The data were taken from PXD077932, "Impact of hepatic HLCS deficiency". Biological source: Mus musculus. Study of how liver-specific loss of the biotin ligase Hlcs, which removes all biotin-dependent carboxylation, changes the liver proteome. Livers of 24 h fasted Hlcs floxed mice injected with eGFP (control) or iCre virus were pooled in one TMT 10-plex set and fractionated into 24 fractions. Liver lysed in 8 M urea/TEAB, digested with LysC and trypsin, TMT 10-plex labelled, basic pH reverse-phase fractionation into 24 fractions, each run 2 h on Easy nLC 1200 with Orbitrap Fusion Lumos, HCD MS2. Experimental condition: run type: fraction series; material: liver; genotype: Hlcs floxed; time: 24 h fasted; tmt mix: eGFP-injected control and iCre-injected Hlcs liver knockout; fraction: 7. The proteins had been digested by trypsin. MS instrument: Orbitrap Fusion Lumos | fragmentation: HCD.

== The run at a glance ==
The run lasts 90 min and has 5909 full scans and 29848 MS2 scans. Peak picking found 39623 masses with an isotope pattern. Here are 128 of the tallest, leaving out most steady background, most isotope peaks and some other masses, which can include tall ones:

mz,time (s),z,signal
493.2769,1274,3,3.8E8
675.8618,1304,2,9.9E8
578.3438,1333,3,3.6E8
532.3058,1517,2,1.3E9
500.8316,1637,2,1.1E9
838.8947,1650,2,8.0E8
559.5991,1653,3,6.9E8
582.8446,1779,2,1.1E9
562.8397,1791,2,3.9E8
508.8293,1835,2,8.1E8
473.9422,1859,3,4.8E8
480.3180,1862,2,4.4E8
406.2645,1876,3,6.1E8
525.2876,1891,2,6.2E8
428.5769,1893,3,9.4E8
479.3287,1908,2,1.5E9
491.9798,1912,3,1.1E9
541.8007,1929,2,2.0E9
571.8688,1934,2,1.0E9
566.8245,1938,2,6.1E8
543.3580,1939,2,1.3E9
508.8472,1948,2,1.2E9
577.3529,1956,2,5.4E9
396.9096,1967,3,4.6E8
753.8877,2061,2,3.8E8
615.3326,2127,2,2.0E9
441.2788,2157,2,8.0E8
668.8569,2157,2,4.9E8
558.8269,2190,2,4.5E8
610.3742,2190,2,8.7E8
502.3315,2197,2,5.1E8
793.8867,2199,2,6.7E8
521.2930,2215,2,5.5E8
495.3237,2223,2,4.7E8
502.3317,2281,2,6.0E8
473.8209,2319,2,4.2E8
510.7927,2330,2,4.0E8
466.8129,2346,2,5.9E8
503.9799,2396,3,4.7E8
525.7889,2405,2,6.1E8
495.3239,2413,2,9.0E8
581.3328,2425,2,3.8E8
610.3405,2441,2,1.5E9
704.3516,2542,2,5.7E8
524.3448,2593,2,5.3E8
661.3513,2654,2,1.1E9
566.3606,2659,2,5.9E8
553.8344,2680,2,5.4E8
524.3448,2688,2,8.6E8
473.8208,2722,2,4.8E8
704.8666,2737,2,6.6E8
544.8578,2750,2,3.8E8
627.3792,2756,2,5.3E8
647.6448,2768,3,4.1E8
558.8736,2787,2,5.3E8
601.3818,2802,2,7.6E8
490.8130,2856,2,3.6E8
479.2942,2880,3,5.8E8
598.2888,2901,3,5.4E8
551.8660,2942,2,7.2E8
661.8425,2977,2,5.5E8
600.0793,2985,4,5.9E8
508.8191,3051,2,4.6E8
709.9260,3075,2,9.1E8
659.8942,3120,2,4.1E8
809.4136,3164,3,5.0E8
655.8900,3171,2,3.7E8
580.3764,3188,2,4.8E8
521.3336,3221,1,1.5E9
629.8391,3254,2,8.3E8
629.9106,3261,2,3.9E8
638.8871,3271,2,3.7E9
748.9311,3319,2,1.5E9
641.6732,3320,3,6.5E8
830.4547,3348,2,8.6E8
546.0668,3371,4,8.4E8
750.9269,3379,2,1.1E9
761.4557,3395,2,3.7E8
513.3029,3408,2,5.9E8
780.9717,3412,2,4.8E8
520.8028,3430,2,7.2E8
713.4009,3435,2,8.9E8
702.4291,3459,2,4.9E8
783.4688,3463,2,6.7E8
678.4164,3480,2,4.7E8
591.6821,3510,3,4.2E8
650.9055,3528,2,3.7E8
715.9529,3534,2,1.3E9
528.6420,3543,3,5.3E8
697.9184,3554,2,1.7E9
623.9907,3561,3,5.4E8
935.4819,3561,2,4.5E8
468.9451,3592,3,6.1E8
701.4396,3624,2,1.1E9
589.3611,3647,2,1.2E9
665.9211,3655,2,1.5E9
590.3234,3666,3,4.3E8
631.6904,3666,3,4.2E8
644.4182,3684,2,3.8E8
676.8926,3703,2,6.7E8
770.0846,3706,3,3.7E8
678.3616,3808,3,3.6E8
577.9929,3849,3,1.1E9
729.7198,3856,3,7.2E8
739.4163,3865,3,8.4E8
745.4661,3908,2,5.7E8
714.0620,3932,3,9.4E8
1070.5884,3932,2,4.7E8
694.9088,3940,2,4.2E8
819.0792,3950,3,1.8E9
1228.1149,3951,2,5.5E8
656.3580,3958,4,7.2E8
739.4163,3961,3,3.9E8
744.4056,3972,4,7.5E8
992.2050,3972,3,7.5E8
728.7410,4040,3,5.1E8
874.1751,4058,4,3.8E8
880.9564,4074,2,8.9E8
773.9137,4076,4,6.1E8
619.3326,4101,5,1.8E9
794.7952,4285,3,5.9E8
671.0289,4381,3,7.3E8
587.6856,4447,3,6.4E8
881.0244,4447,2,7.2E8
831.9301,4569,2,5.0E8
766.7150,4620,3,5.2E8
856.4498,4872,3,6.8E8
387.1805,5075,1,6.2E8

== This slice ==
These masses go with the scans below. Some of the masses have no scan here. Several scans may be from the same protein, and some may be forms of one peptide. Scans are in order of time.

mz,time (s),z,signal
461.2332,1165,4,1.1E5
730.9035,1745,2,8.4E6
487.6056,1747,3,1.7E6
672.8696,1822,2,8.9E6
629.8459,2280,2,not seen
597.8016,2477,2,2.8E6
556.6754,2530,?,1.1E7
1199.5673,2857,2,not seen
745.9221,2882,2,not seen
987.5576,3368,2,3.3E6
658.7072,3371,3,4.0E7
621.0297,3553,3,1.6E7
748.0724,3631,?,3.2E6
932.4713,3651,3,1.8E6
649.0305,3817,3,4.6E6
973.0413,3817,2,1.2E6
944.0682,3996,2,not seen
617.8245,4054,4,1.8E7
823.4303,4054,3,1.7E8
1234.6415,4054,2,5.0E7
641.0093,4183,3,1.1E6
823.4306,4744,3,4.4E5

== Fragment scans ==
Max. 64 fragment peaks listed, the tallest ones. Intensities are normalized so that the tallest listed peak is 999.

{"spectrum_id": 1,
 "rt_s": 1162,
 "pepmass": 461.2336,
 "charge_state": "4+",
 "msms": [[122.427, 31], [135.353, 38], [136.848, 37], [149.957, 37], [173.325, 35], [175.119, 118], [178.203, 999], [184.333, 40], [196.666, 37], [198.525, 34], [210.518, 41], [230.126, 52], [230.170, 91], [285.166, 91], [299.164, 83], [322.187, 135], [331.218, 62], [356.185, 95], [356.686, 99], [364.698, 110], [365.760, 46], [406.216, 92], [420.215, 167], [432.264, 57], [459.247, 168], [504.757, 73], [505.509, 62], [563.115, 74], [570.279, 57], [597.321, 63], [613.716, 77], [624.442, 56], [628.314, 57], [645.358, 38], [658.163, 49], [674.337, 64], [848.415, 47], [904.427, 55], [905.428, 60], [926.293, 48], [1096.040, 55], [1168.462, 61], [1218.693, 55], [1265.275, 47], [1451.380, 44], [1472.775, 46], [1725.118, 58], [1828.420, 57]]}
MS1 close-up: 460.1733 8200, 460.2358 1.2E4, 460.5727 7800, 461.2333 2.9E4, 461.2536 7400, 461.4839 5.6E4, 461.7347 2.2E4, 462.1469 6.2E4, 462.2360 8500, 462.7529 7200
First choice: [TMT6plex]-TEHNQVETSQHFR
Confidence: confident, 99%
Could also be: nothing close
Explained peaks:
* 175.119 = y1
* 230.126 = y3++
* 230.170 = whole tag
* 299.164 = b3++
* 322.187 = y2
* 331.218 = b1
* 356.185 = b4++
* 420.215 = b5++
* 432.264 = a2
* 459.247 = y3
* 570.279 = y4-NH3
* 597.321 = b3
* 628.314 = b9++
* 674.337 = y5
* 904.427 = y7
* 905.428 = y7 isotope

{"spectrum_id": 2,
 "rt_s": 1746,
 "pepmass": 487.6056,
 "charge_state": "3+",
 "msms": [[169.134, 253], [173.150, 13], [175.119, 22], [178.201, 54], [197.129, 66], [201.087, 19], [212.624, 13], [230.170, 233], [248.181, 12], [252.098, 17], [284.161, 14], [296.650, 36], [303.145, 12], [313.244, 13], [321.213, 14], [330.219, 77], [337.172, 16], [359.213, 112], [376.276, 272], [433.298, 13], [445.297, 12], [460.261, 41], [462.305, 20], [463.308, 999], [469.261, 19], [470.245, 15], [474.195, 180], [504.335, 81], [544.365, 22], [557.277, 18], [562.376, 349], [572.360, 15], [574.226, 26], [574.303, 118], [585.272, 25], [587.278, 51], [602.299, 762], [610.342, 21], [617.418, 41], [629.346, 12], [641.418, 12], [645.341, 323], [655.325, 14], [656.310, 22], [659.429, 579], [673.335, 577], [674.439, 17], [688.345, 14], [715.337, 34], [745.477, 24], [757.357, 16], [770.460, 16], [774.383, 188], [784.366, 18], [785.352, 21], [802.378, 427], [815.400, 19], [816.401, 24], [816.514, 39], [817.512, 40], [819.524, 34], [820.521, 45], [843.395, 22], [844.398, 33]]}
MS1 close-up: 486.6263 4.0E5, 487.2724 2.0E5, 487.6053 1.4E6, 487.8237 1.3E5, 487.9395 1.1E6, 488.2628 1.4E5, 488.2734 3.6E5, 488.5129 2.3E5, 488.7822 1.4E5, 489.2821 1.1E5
First choice: [TMT6plex]-EENAEPVSK[TMT6plex]
Confidence: confident, 99%
Could also be: nothing close
Explained peaks:
* 169.134 = int. PV-CO
* 197.129 = int. PV
* 201.087 = int. AE
* 230.170 = whole tag
* 284.161 = int. PVS
* 321.213 = y4-H2O++
* 330.219 = y4++
* 359.213 = b1
* 376.276 = y1
* 445.297 = y2-H2O
* 460.261 = a2
* 463.308 = y2
* 470.245 = b2-H2O
* 544.365 = y3-H2O
* 562.376 = y3
* 574.303 = a3
* 585.272 = b3-NH3
* 602.299 = b3
* 641.418 = y4-H2O
* 645.341 = a4
* 655.325 = b4-H2O
* 656.310 = b4-NH3
* 659.429 = y4
* 673.335 = b4
* 770.460 = y5-H2O
* 774.383 = a5
* 784.366 = b5-H2O
* 785.352 = b5-NH3
* 802.378 = b5

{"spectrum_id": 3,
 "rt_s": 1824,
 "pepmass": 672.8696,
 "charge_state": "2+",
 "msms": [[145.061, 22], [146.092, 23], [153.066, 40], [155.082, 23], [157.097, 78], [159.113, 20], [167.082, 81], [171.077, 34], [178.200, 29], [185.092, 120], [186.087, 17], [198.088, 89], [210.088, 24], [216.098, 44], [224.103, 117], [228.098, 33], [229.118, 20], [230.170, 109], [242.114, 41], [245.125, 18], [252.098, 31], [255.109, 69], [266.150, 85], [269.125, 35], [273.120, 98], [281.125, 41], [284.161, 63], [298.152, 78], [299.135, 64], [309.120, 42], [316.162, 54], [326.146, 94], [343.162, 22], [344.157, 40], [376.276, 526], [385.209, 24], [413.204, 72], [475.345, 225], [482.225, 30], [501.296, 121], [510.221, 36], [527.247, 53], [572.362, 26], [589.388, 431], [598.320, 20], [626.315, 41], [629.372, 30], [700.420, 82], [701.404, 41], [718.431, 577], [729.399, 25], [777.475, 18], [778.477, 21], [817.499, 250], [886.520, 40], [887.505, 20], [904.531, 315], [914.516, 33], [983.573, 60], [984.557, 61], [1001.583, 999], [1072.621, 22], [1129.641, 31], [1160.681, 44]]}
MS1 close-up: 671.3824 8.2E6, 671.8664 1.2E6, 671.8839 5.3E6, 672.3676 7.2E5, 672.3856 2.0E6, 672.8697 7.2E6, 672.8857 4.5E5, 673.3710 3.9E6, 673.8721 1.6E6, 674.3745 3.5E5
First choice: GSAGAPSVENVK[TMT6plex]
Confidence: confident, 99%
Could also be: nothing close
Explained peaks:
* 145.061 = b2
* 157.097 = int. PS-CO
* 167.082 = int. PS-H2O
* 185.092 = int. PS
* 198.088 = b3-H2O
* 216.098 = b3
* 229.118 = int. VE
* 230.170 = whole tag
* 245.125 = a4
* 255.109 = b4-H2O
* 266.150 = int. PSV-H2O
* 273.120 = b4
* 284.161 = int. PSV
* 316.162 = a5
* 326.146 = b5-H2O
* 343.162 = int. VEN
* 344.157 = b5
* 376.276 = y1
* 413.204 = int. PSVE
* 475.345 = y2
* 501.296 = y7++
* 527.247 = int. PSVEN
* 572.362 = y3-NH3
* 589.388 = y3
* 626.315 = int. PSVENV
* 700.420 = y4-H2O
* 701.404 = y4-NH3
* 718.431 = y4
* 817.499 = y5
* 886.520 = y6-H2O
* 887.505 = y6-NH3
* 904.531 = y6
* 983.573 = y7-H2O
* 984.557 = y7-NH3
* 1001.583 = y7
* 1072.621 = y8
* 1129.641 = y9

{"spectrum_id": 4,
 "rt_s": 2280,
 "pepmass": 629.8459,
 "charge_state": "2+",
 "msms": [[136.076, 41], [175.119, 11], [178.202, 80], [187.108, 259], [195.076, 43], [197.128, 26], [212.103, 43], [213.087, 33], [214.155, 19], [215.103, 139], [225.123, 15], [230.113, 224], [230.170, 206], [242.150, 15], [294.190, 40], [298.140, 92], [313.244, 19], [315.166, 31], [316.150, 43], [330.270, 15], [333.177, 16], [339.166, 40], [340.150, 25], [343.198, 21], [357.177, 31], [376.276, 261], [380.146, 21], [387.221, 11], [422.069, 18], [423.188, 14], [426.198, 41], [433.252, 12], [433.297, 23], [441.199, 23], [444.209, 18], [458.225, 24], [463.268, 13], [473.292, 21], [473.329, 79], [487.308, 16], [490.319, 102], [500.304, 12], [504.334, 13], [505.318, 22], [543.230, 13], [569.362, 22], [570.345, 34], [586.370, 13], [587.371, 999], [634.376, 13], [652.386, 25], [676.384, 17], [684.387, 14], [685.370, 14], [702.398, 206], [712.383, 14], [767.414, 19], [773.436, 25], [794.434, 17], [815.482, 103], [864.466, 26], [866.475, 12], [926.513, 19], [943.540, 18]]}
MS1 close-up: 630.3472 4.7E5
First choice: DVTQLDPNK[TMT6plex]
Confidence: confident, 99%
Could also be: nothing close
Explained peaks:
* 187.108 = a2
* 212.103 = int. PN
* 213.087 = int. DP
* 214.155 = int. QL-CO
* 215.103 = b2
* 230.113 = int. TQ
* 230.170 = whole tag
* 242.150 = int. QL
* 298.140 = b3-H2O
* 316.150 = b3
* 343.198 = int. TQL
* 357.177 = int. QLD
* 376.276 = y1
* 426.198 = b4-H2O
* 444.209 = b4
* 458.225 = int. TQLD
* 463.268 = y6-H2O++
* 473.292 = y2-NH3
* 490.319 = y2
* 569.362 = y3-H2O
* 570.345 = y3-NH3
* 587.371 = y3
* 684.387 = y4-H2O
* 685.370 = y4-NH3
* 702.398 = y4
* 815.482 = y5
* 926.513 = y6-NH3
* 943.540 = y6

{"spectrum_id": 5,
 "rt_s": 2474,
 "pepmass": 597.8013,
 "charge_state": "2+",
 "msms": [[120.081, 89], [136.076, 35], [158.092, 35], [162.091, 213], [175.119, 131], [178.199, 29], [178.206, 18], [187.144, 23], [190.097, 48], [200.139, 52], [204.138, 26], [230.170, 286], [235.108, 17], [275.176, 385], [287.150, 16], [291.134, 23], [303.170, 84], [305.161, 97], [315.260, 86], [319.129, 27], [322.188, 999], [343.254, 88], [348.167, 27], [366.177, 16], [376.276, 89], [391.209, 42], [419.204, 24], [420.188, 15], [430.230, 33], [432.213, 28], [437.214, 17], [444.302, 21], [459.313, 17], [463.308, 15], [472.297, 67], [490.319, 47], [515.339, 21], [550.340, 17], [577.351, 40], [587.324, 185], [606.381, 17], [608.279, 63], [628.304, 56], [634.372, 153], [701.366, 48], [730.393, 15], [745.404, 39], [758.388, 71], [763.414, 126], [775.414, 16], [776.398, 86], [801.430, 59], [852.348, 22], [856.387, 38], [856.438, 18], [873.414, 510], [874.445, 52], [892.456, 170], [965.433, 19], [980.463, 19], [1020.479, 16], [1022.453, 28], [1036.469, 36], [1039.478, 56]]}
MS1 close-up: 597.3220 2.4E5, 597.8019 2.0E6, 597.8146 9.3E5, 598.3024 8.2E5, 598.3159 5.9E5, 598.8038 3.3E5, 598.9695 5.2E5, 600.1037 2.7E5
First choice: [TMT6plex]-IEDNGN[Deamidated]FR
Confidence: confident, 99%
Could also be: nothing close
Explained peaks:
* 120.081 = imm(F)
* 158.092 = y1-NH3
* 175.119 = y1
* 230.170 = whole tag
* 305.161 = y2-NH3
* 315.260 = a1
* 322.188 = y2
* 343.254 = b1
* 419.204 = y3-H2O
* 420.188 = y3-NH3
* 437.214 = y3
* 444.302 = a2
* 472.297 = b2
* 587.324 = b3
* 608.279 = y5
* 701.366 = b4
* 730.393 = a5
* 758.388 = b5
* 852.348 = y7
* 856.387 = b6-NH3
* 873.414 = b6
* 1020.479 = b7

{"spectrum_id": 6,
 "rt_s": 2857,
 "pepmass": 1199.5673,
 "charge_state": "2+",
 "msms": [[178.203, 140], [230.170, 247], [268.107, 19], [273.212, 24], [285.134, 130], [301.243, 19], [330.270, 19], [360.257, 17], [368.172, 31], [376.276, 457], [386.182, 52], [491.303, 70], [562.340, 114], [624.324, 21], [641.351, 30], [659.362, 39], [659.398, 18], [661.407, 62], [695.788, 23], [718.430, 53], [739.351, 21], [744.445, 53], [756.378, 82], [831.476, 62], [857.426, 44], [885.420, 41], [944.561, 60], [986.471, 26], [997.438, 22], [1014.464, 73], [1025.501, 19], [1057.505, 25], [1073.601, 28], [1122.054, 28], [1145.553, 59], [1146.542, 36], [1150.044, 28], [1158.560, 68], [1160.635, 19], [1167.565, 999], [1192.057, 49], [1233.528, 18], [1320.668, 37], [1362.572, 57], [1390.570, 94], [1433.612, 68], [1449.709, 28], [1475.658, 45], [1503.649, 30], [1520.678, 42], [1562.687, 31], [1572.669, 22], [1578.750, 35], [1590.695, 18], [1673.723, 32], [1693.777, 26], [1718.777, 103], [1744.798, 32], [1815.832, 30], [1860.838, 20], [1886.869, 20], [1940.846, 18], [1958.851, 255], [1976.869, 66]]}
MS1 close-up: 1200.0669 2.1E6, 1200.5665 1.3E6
First choice: FHTVRDEEC[Carbamidomethyl]SELSM[Oxidation]VADK[TMT6plex]
Confidence: confident, 99%
Could also be: nothing close
Explained peaks:
* 230.170 = whole tag
* 285.134 = b2
* 368.172 = b3-H2O
* 376.276 = y1
* 386.182 = b3
* 491.303 = y2
* 562.340 = y3
* 624.324 = b5-NH3
* 641.351 = b5
* 661.407 = y4
* 695.788 = b11++
* 739.351 = b6-NH3
* 744.445 = y5-CH4SO
* 756.378 = b6
* 831.476 = y6-CH4SO
* 857.426 = a7
* 885.420 = b7
* 944.561 = y7-CH4SO
* 986.471 = a8
* 997.438 = b8-NH3
* 1014.464 = b8
* 1025.501 = y16-CH4SO++
* 1057.505 = y16++
* 1073.601 = y8-CH4SO
* 1160.635 = y9-CH4SO
* 1167.565 = parent-CH4SO++
* 1320.668 = y10-CH4SO
* 1362.572 = a11
* 1390.570 = b11
* 1449.709 = y11-CH4SO
* 1475.658 = a12
* 1503.649 = b12
* 1562.687 = a13
* 1572.669 = b13-H2O
* 1578.750 = y12-CH4SO
* 1590.695 = b13
* 1673.723 = b14-CH4SO
* 1693.777 = y13-CH4SO
* 1958.851 = b17-CH4SO

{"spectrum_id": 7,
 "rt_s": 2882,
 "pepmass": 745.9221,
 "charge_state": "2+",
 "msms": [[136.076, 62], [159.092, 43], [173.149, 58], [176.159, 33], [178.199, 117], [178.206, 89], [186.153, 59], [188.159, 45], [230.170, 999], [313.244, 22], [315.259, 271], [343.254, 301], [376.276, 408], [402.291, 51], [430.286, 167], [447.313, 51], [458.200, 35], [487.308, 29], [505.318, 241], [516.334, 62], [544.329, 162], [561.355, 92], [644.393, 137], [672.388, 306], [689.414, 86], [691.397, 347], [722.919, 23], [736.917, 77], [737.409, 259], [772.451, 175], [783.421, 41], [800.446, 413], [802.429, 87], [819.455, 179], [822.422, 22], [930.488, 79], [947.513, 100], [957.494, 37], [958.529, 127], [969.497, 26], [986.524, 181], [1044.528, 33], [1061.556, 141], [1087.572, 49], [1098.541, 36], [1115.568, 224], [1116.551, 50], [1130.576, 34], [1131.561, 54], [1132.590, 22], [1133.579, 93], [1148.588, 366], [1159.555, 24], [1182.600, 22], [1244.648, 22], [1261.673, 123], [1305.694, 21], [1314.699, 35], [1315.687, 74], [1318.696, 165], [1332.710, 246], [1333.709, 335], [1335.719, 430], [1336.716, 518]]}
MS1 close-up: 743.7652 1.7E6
First choice: [TMT6plex]-LSNQQWEK[TMT6plex]
Confidence: confident, 99%
Could also be: nothing close
Explained peaks:
* 159.092 = imm(W)
* 230.170 = whole tag
* 315.259 = a1
* 343.254 = b1
* 376.276 = y1
* 402.291 = a2
* 430.286 = b2
* 458.200 = int. SNQQ
* 487.308 = y2-H2O
* 505.318 = y2
* 516.334 = a3
* 544.329 = b3
* 644.393 = a4
* 672.388 = b4
* 691.397 = y3
* 736.917 = parent-H2O++
* 737.409 = parent-NH3++
* 772.451 = a5
* 783.421 = b5-NH3
* 800.446 = b5
* 802.429 = y4-NH3
* 819.455 = y4
* 930.488 = y5-NH3
* 947.513 = y5
* 958.529 = a6
* 969.497 = b6-NH3
* 986.524 = b6
* 1044.528 = y6-NH3
* 1061.556 = y6
* 1087.572 = a7
* 1098.541 = b7-NH3
* 1115.568 = b7
* 1130.576 = y7-H2O
* 1131.561 = y7-NH3
* 1148.588 = y7

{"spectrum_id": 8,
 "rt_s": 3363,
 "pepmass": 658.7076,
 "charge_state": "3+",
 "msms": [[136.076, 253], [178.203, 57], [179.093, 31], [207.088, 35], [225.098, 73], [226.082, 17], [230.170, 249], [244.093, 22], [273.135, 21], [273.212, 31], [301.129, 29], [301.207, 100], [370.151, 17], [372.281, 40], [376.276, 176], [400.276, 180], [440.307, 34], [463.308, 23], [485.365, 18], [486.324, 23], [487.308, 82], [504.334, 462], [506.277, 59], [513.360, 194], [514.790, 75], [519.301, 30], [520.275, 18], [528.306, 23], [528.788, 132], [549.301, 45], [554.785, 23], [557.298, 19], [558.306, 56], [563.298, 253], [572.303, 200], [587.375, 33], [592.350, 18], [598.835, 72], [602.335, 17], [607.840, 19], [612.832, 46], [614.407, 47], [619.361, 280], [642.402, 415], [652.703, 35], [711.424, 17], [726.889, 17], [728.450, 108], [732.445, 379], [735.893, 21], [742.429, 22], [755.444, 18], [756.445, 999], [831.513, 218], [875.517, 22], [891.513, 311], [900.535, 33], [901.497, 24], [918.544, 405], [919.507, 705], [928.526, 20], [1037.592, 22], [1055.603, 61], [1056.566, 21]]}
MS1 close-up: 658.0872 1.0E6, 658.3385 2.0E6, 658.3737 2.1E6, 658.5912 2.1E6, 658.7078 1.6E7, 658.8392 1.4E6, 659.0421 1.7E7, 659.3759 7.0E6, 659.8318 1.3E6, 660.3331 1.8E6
First choice: [TMT6plex]-AVLENYHSVLDQK[TMT6plex]
Confidence: confident, 99%
Could also be: nothing close
Explained peaks:
* 136.076 = imm(Y)
* 207.088 = int. HS-H2O
* 225.098 = int. HS
* 226.082 = int. EN-H2O
* 230.170 = whole tag
* 244.093 = int. EN
* 273.135 = int. YH-CO
* 273.212 = a1
* 301.129 = int. YH
* 301.207 = b1
* 372.281 = a2
* 376.276 = y1
* 400.276 = b2
* 485.365 = a3
* 486.324 = y2-H2O
* 487.308 = y2-NH3
* 504.334 = y2
* 513.360 = b3
* 519.301 = y7-H2O++
* 520.275 = b7-NH3++
* 528.306 = y7++
* 528.788 = b7++
* 563.298 = b8-H2O++
* 572.303 = b8++
* 602.335 = y3-NH3
* 612.832 = b9-H2O++
* 614.407 = a4
* 619.361 = y3
* 642.402 = b4
* 652.703 = parent-H2O+++
* 726.889 = b11-H2O++
* 728.450 = a5
* 732.445 = y4
* 735.893 = b11++
* 756.445 = b5
* 831.513 = y5
* 891.513 = a6
* 900.535 = y6-H2O
* 901.497 = b6-H2O
* 918.544 = y6
* 919.507 = b6
* 1037.592 = y7-H2O
* 1055.603 = y7
* 1056.566 = b7

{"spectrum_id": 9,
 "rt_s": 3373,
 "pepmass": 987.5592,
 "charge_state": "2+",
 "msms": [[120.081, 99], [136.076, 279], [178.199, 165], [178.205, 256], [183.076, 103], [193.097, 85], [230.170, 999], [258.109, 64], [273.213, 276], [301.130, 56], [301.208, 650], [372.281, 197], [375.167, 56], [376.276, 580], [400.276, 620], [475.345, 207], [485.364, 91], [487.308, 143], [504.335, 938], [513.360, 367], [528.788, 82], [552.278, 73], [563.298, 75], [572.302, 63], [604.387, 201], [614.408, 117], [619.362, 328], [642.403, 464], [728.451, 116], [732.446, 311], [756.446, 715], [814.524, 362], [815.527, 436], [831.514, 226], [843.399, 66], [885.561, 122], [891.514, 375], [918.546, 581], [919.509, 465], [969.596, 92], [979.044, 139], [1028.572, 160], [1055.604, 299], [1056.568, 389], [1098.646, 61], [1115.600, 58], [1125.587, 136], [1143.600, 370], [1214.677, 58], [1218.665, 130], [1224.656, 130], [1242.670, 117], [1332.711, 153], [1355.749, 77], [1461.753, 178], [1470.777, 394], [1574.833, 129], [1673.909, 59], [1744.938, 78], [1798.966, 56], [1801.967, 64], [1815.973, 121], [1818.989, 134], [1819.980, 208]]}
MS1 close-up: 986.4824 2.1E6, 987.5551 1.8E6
Same neutral mass as scan 8, at another charge and at about the same time. Shared peaks include that scan's b8++, y1, y2, y3, y4, y5, y6 and y7.
First choice: [TMT6plex]-AVLENYHSVLDQK[TMT6plex]
Confidence: confident, 99%
Could also be: nothing close
Explained peaks:
* 136.076 = imm(Y)
* 230.170 = whole tag
* 273.213 = a1
* 301.130 = int. YH
* 301.208 = b1
* 372.281 = a2
* 376.276 = y1
* 400.276 = b2
* 485.364 = a3
* 487.308 = y2-NH3
* 504.335 = y2
* 513.360 = b3
* 528.788 = b7++
* 563.298 = b8-H2O++
* 572.302 = b8++
* 614.408 = a4
* 619.362 = y3
* 642.403 = b4
* 728.451 = a5
* 732.446 = y4
* 756.446 = b5
* 831.514 = y5
* 891.514 = a6
* 918.546 = y6
* 919.509 = b6
* 979.044 = parent-NH3++
* 1028.572 = a7
* 1055.604 = y7
* 1056.568 = b7
* 1115.600 = a8
* 1125.587 = b8-H2O
* 1143.600 = b8
* 1214.677 = a9
* 1218.665 = y8
* 1224.656 = b9-H2O
* 1242.670 = b9
* 1332.711 = y9
* 1355.749 = b10
* 1461.753 = y10
* 1470.777 = b11
* 1574.833 = y11
* 1673.909 = y12

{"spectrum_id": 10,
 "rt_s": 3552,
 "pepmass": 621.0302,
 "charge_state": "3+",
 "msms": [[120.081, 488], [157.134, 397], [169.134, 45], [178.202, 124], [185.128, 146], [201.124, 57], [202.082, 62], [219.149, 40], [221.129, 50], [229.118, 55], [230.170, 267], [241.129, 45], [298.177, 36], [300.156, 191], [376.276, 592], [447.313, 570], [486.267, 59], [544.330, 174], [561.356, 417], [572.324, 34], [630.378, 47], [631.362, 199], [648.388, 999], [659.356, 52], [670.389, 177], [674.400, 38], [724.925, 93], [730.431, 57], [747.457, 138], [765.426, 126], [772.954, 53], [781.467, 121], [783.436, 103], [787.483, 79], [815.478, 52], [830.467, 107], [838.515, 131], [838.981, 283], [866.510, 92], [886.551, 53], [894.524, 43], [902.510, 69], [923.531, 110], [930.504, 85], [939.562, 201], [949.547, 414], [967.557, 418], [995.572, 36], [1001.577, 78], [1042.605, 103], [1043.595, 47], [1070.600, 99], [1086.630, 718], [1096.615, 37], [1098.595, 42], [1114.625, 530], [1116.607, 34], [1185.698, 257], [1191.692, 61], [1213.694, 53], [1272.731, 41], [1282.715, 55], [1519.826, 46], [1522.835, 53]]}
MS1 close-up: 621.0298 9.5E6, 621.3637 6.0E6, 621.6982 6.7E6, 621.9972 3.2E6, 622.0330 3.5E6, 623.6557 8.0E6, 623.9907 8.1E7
First choice: ALDLTRPVTFVSNAK[TMT6plex]
Confidence: confident, 99%
Could also be: nothing close
Explained peaks:
* 120.081 = imm(F)
* 157.134 = a2
* 185.128 = b2
* 201.124 = int. VT
* 202.082 = int. SN
* 229.118 = int. LD
* 230.170 = whole tag
* 298.177 = int. PVT
* 300.156 = b3
* 376.276 = y1
* 447.313 = y2
* 486.267 = int. DLTR
* 544.330 = y3-NH3
* 561.356 = y3
* 630.378 = y4-H2O
* 631.362 = y4-NH3
* 648.388 = y4
* 670.389 = b6
* 674.400 = y10++
* 724.925 = y11++
* 730.431 = y5-NH3
* 747.457 = y5
* 772.954 = y12-NH3++
* 781.467 = y12++
* 830.467 = y13-NH3++
* 838.515 = a8
* 838.981 = y13++
* 866.510 = b8
* 894.524 = y6
* 939.562 = a9
* 949.547 = b9-H2O
* 967.557 = b9
* 995.572 = y7
* 1086.630 = a10
* 1096.615 = b10-H2O
* 1114.625 = b10
* 1185.698 = a11
* 1191.692 = y9
* 1213.694 = b11
* 1282.715 = b12-H2O

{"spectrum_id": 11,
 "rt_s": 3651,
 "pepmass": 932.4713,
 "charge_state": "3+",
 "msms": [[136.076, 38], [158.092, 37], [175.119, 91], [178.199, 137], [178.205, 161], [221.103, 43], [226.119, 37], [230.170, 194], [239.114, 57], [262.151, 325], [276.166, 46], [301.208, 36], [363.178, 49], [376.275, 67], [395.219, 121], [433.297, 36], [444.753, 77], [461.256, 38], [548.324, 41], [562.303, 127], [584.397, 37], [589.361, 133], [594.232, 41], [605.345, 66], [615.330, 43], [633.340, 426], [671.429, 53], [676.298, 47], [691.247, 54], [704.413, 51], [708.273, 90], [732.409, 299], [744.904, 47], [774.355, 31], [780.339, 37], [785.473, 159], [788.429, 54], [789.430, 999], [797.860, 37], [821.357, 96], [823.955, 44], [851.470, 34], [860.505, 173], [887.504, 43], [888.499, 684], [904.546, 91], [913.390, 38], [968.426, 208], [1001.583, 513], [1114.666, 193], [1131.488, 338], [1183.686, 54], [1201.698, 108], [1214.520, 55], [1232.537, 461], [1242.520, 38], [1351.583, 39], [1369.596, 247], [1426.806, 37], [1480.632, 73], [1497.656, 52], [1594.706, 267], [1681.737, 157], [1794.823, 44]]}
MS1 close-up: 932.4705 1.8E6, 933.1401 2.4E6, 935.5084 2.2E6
First choice: [TMT6plex]-SGSTAVGVLISPQHTYFINC[Carbamidomethyl]GDSR
Confidence: confident, 99%
Could also be: nothing close
Explained peaks:
* 136.076 = imm(Y)
* 158.092 = y1-NH3
* 175.119 = y1
* 221.103 = int. HT-H2O
* 226.119 = int. PQ
* 230.170 = whole tag
* 239.114 = int. HT
* 262.151 = y2
* 363.178 = int. PQH
* 461.256 = b3
* 562.303 = b4
* 594.232 = y5
* 605.345 = a5
* 615.330 = b5-H2O
* 633.340 = b5
* 676.298 = y11-H2O++
* 691.247 = y6-NH3
* 704.413 = a6
* 708.273 = y6
* 732.409 = b6
* 774.355 = int. PQHTYF
* 789.430 = b7
* 797.860 = y13++
* 821.357 = y7
* 823.955 = b15-H2O++
* 860.505 = a8
* 888.499 = b8
* 968.426 = y8
* 1001.583 = b9
* 1114.666 = b10
* 1131.488 = y9
* 1183.686 = b11-H2O
* 1201.698 = b11
* 1214.520 = y10-H2O
* 1232.537 = y10
* 1351.583 = y11-H2O
* 1369.596 = y11
* 1426.806 = b13
* 1480.632 = y12-NH3
* 1497.656 = y12
* 1594.706 = y13
* 1681.737 = y14
* 1794.823 = y15

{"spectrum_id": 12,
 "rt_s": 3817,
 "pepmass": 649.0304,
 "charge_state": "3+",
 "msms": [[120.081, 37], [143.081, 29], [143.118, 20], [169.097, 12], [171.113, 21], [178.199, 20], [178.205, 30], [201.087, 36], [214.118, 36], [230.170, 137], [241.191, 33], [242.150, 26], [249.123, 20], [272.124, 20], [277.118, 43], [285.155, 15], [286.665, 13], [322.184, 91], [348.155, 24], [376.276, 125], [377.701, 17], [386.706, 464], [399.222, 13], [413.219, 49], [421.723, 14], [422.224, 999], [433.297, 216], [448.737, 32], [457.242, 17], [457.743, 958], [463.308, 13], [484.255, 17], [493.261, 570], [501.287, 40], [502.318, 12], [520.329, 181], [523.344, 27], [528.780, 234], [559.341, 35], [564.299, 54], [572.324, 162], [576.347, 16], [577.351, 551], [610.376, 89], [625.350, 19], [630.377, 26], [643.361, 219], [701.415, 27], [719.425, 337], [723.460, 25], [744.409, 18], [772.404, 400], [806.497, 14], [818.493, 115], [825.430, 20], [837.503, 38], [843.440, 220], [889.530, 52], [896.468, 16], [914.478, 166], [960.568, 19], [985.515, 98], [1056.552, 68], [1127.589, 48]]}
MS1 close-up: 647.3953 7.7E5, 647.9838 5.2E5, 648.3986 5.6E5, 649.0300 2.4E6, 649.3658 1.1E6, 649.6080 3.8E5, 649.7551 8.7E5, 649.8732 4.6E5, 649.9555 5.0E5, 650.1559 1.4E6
First choice: [TMT6plex]-AAEAAEAAAAAVAAGSGK[TMT6plex]
Confidence: confident, 99%
Could also be: nothing close
Explained peaks:
* 143.081 = int. AA
* 143.118 = int. AV-CO
* 171.113 = int. AV
* 201.087 = int. AE
* 214.118 = int. AAA
* 230.170 = whole tag
* 242.150 = int. AAV
* 272.124 = int. AEA
* 285.155 = int. AAAA
* 376.276 = y1
* 433.297 = y2
* 501.287 = b3
* 502.318 = y3-H2O
* 520.329 = y3
* 559.341 = y4-H2O
* 572.324 = b4
* 577.351 = y4
* 625.350 = b5-H2O
* 630.377 = y5-H2O
* 643.361 = b5
* 701.415 = y6-H2O
* 719.425 = y6
* 744.409 = a6
* 772.404 = b6
* 818.493 = y7
* 825.430 = b7-H2O
* 843.440 = b7
* 889.530 = y8
* 896.468 = b8-H2O
* 914.478 = b8
* 960.568 = y9
* 985.515 = b9
* 1056.552 = b10
* 1127.589 = b11

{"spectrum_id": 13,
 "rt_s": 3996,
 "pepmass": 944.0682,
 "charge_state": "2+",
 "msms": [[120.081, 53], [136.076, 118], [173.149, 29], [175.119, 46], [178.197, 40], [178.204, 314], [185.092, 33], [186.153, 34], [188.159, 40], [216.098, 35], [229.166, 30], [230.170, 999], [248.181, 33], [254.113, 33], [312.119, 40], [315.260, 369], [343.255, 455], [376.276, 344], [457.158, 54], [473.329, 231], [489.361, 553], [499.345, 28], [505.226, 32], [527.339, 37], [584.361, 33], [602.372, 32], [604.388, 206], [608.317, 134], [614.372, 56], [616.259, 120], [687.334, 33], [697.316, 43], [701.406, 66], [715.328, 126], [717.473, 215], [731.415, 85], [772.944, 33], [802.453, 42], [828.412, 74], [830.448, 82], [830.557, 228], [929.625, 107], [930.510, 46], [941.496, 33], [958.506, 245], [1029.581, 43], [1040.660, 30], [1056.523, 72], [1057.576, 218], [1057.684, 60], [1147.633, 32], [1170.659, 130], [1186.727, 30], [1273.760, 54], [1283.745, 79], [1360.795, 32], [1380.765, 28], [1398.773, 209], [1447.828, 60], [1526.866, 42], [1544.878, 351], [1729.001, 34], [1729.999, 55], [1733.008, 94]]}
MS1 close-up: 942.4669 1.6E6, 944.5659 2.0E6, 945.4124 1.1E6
First choice: [TMT6plex]-LPSSSEQVILDLK[TMT6plex]
Confidence: confident, 99%
Could also be: nothing close
Explained peaks:
* 185.092 = int. PS
* 230.170 = whole tag
* 315.260 = a1
* 343.255 = b1
* 376.276 = y1
* 489.361 = y2
* 499.345 = a3
* 527.339 = b3
* 604.388 = y3
* 614.372 = b4
* 616.259 = int. PSSSEQ
* 701.406 = b5
* 717.473 = y4
* 772.944 = y12++
* 802.453 = a6
* 830.448 = b6
* 830.557 = y5
* 929.625 = y6
* 930.510 = a7
* 958.506 = b7
* 1029.581 = a8
* 1040.660 = y7-NH3
* 1057.576 = b8
* 1057.684 = y7
* 1170.659 = b9
* 1186.727 = y8
* 1273.760 = y9
* 1283.745 = b10
* 1360.795 = y10
* 1380.765 = b11-H2O
* 1398.773 = b11
* 1447.828 = y11
* 1526.866 = y12-H2O
* 1544.878 = y12

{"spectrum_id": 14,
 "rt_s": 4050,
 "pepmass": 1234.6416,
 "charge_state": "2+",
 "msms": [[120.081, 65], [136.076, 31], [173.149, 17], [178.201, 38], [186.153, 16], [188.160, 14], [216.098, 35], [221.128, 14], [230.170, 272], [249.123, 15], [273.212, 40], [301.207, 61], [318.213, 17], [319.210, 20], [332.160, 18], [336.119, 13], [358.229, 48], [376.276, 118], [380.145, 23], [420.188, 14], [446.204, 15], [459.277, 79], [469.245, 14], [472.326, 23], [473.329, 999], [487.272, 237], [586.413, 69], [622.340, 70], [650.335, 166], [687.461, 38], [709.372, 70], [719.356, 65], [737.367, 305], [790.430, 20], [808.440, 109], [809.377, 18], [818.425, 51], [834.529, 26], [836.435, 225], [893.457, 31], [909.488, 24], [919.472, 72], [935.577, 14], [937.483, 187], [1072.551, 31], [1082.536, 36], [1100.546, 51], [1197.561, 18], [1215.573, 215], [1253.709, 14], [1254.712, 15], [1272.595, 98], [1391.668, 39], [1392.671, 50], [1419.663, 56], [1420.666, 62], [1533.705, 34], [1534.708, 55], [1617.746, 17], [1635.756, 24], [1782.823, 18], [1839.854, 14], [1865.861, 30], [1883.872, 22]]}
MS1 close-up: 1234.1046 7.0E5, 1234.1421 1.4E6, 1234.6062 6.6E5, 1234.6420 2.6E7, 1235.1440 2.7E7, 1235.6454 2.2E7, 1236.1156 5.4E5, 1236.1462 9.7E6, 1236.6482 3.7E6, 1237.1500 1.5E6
First choice: [TMT6plex]-AGEYSVTYDGFNTFTIPK[TMT6plex]
Confidence: confident, 99%
Could also be: nothing close
Explained peaks:
* 120.081 = imm(F)
* 136.076 = imm(Y)
* 216.098 = int. NT
* 221.128 = int. TF-CO
* 230.170 = whole tag
* 249.123 = int. TF
* 273.212 = a1
* 301.207 = b1
* 336.119 = int. YDG
* 358.229 = b2
* 376.276 = y1
* 380.145 = int. EYS
* 420.188 = int. GFNT
* 459.277 = a3
* 473.329 = y2
* 487.272 = b3
* 586.413 = y3
* 622.340 = a4
* 650.335 = b4
* 687.461 = y4
* 709.372 = a5
* 719.356 = b5-H2O
* 737.367 = b5
* 808.440 = a6
* 818.425 = b6-H2O
* 834.529 = y5
* 836.435 = b6
* 909.488 = a7
* 919.472 = b7-H2O
* 935.577 = y6
* 937.483 = b7
* 1072.551 = a8
* 1082.536 = b8-H2O
* 1100.546 = b8
* 1197.561 = b9-H2O
* 1215.573 = b9
* 1253.709 = y9
* 1254.712 = y9 isotope
* 1272.595 = b10
* 1391.668 = a11
* 1392.671 = a11 isotope
* 1419.663 = b11
* 1420.666 = b11 isotope
* 1533.705 = b12
* 1534.708 = b12 isotope

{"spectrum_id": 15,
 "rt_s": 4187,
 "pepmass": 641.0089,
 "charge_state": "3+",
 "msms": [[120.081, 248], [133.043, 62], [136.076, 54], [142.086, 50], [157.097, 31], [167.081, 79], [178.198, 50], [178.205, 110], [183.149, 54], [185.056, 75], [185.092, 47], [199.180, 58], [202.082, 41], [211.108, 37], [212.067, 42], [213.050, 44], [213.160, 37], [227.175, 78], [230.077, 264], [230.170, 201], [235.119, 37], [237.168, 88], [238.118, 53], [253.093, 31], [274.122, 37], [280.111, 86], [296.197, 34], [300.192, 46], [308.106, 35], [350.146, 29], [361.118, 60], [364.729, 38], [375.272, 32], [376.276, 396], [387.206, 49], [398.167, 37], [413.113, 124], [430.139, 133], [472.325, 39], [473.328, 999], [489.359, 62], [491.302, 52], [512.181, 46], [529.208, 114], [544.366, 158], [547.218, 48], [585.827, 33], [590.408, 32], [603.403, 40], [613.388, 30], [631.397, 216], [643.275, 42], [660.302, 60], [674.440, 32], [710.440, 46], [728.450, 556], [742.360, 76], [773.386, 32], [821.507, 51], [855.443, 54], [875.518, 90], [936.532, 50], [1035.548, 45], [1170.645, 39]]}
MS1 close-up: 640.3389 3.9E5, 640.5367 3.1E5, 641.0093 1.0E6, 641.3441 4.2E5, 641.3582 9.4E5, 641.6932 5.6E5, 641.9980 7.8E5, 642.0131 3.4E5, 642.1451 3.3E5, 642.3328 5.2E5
First choice: DNMSVILIC[Carbamidomethyl]FPSAPK[TMT6plex]
Confidence: confident, 99%
Could also be: nothing close
Explained peaks:
* 120.081 = imm(F)
* 133.043 = imm(C(cam))
* 157.097 = int. PS-CO
* 167.081 = int. PS-H2O
* 185.092 = int. PS
* 199.180 = int. IL-CO
* 202.082 = a2
* 212.067 = b2-H2O
* 213.050 = b2-NH3
* 213.160 = int. VI
* 227.175 = int. IL
* 230.077 = b2
* 230.170 = whole tag
* 237.168 = y2++
* 274.122 = int. IC[Carbamidomethyl]
* 280.111 = int. C[Carbamidomethyl]F-CO
* 300.192 = int. SVI
* 308.106 = int. C[Carbamidomethyl]F
* 361.118 = b3
* 364.729 = y5++
* 376.276 = y1
* 387.206 = int. LIC[Carbamidomethyl]
* 430.139 = b4-H2O
* 473.328 = y2
* 529.208 = b5-H2O
* 544.366 = y3
* 547.218 = b5
* 613.388 = y4-H2O
* 631.397 = y4
* 643.275 = b6-NH3
* 660.302 = b6
* 710.440 = y5-H2O
* 728.450 = y5
* 773.386 = b7
* 875.518 = y6
* 1035.548 = y7

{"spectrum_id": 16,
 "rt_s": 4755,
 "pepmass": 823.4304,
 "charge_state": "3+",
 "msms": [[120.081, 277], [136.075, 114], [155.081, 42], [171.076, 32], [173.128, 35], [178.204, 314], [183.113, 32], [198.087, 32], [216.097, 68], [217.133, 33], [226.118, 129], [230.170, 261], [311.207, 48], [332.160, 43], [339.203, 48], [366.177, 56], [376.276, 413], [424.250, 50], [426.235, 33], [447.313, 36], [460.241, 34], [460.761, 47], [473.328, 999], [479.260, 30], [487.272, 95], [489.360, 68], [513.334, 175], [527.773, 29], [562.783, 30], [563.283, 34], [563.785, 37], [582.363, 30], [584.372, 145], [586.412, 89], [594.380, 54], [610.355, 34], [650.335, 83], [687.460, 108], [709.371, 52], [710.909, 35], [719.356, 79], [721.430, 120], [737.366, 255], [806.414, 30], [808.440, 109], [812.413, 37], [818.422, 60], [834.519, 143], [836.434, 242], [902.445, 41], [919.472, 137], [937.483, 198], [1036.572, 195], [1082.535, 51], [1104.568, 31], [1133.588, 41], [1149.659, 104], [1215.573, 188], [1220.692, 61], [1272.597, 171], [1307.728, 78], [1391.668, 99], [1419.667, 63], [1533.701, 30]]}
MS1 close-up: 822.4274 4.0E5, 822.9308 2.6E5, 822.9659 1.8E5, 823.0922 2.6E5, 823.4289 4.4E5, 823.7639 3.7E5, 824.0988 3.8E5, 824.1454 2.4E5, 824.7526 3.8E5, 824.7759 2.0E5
Same neutral mass as scan 14, in a different charge state, but 12 min later. Recurring here: that scan's b9, b10, b11, b12, y1, y2, y3 and y4.
First choice: [TMT6plex]-AGEYSVTYDGFNTFTIPK[TMT6plex]
Confidence: confident, 99%
Could also be: nothing close
Explained peaks:
* 120.081 = imm(F)
* 136.075 = imm(Y)
* 198.087 = int. NT-H2O
* 216.097 = int. NT
* 230.170 = whole tag
* 376.276 = y1
* 473.328 = y2
* 487.272 = b3
* 586.412 = y3
* 650.335 = b4
* 687.460 = y4
* 709.371 = a5
* 719.356 = b5-H2O
* 737.366 = b5
* 808.440 = a6
* 818.422 = b6-H2O
* 836.434 = b6
* 919.472 = b7-H2O
* 937.483 = b7
* 1082.535 = b8-H2O
* 1215.573 = b9
* 1272.597 = b10
* 1391.668 = a11
* 1419.667 = b11
* 1533.701 = b12

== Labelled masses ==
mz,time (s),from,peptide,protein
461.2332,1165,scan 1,[TMT6plex]-TEHNQVETSQHFR,Tmpo
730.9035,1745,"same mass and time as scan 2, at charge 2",[TMT6plex]-EENAEPVSK[TMT6plex],Faf1
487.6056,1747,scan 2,[TMT6plex]-EENAEPVSK[TMT6plex],Faf1
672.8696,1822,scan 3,GSAGAPSVENVK[TMT6plex],Ppm1a
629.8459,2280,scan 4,DVTQLDPNK[TMT6plex],Faf1
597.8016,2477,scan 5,[TMT6plex]-IEDNGN[Deamidated]FR,Mup1 (or a close relative)
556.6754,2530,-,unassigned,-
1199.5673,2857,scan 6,FHTVRDEEC[Carbamidomethyl]SELSM[Oxidation]VADK[TMT6plex],Mup1 (or a close relative)
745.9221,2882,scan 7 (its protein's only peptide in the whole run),[TMT6plex]-LSNQQWEK[TMT6plex],Cd1d1 (or a close relative) (rests on one peptide)
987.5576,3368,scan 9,[TMT6plex]-AVLENYHSVLDQK[TMT6plex],Gusb
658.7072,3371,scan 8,[TMT6plex]-AVLENYHSVLDQK[TMT6plex],Gusb
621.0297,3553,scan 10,ALDLTRPVTFVSNAK[TMT6plex],Gusb
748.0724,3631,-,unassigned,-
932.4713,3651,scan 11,[TMT6plex]-SGSTAVGVLISPQHTYFINC[Carbamidomethyl]GDSR,Ppm1a
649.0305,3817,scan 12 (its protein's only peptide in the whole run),[TMT6plex]-AAEAAEAAAAAVAAGSGK[TMT6plex],Zftraf1 (rests on one peptide)
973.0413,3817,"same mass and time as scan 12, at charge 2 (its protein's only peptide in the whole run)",[TMT6plex]-AAEAAEAAAAAVAAGSGK[TMT6plex],Zftraf1 (rests on one peptide)
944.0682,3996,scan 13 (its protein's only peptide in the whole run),[TMT6plex]-LPSSSEQVILDLK[TMT6plex],Mtss1 (rests on one peptide)
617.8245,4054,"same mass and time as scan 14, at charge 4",[TMT6plex]-AGEYSVTYDGFNTFTIPK[TMT6plex],Mup1 (or a close relative)
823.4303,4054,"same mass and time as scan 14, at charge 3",[TMT6plex]-AGEYSVTYDGFNTFTIPK[TMT6plex],Mup1 (or a close relative)
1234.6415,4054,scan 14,[TMT6plex]-AGEYSVTYDGFNTFTIPK[TMT6plex],Mup1 (or a close relative)
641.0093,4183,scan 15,DNMSVILIC[Carbamidomethyl]FPSAPK[TMT6plex],Ppm1a
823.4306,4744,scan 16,[TMT6plex]-AGEYSVTYDGFNTFTIPK[TMT6plex],Mup1 (or a close relative)

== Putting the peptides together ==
- Scans 2 and 4: 2 peptides of FAS-associated factor 1 (Faf1, P54731). These scans cover residues 566-574 and 622-630 of its 649 residues.
- Scans 3, 11 and 15: 3 peptides of Protein phosphatase 1A (Ppm1a, P49443). These scans cover residues 87-98, 125-148 and 282-296 of its 382 residues.
- Scans 5, 6, 14 and 16: 3 peptides of Major urinary protein 1 (Mup1, P11588). These scans cover residues 50-57, 74-91 and 95-112 of its 180 residues. Each could also come from a close relative.
- Scans 8, 9 and 10: 2 peptides of Beta-glucuronidase (Gusb, P12265). These scans cover residues 468-482 and 560-572 of its 648 residues.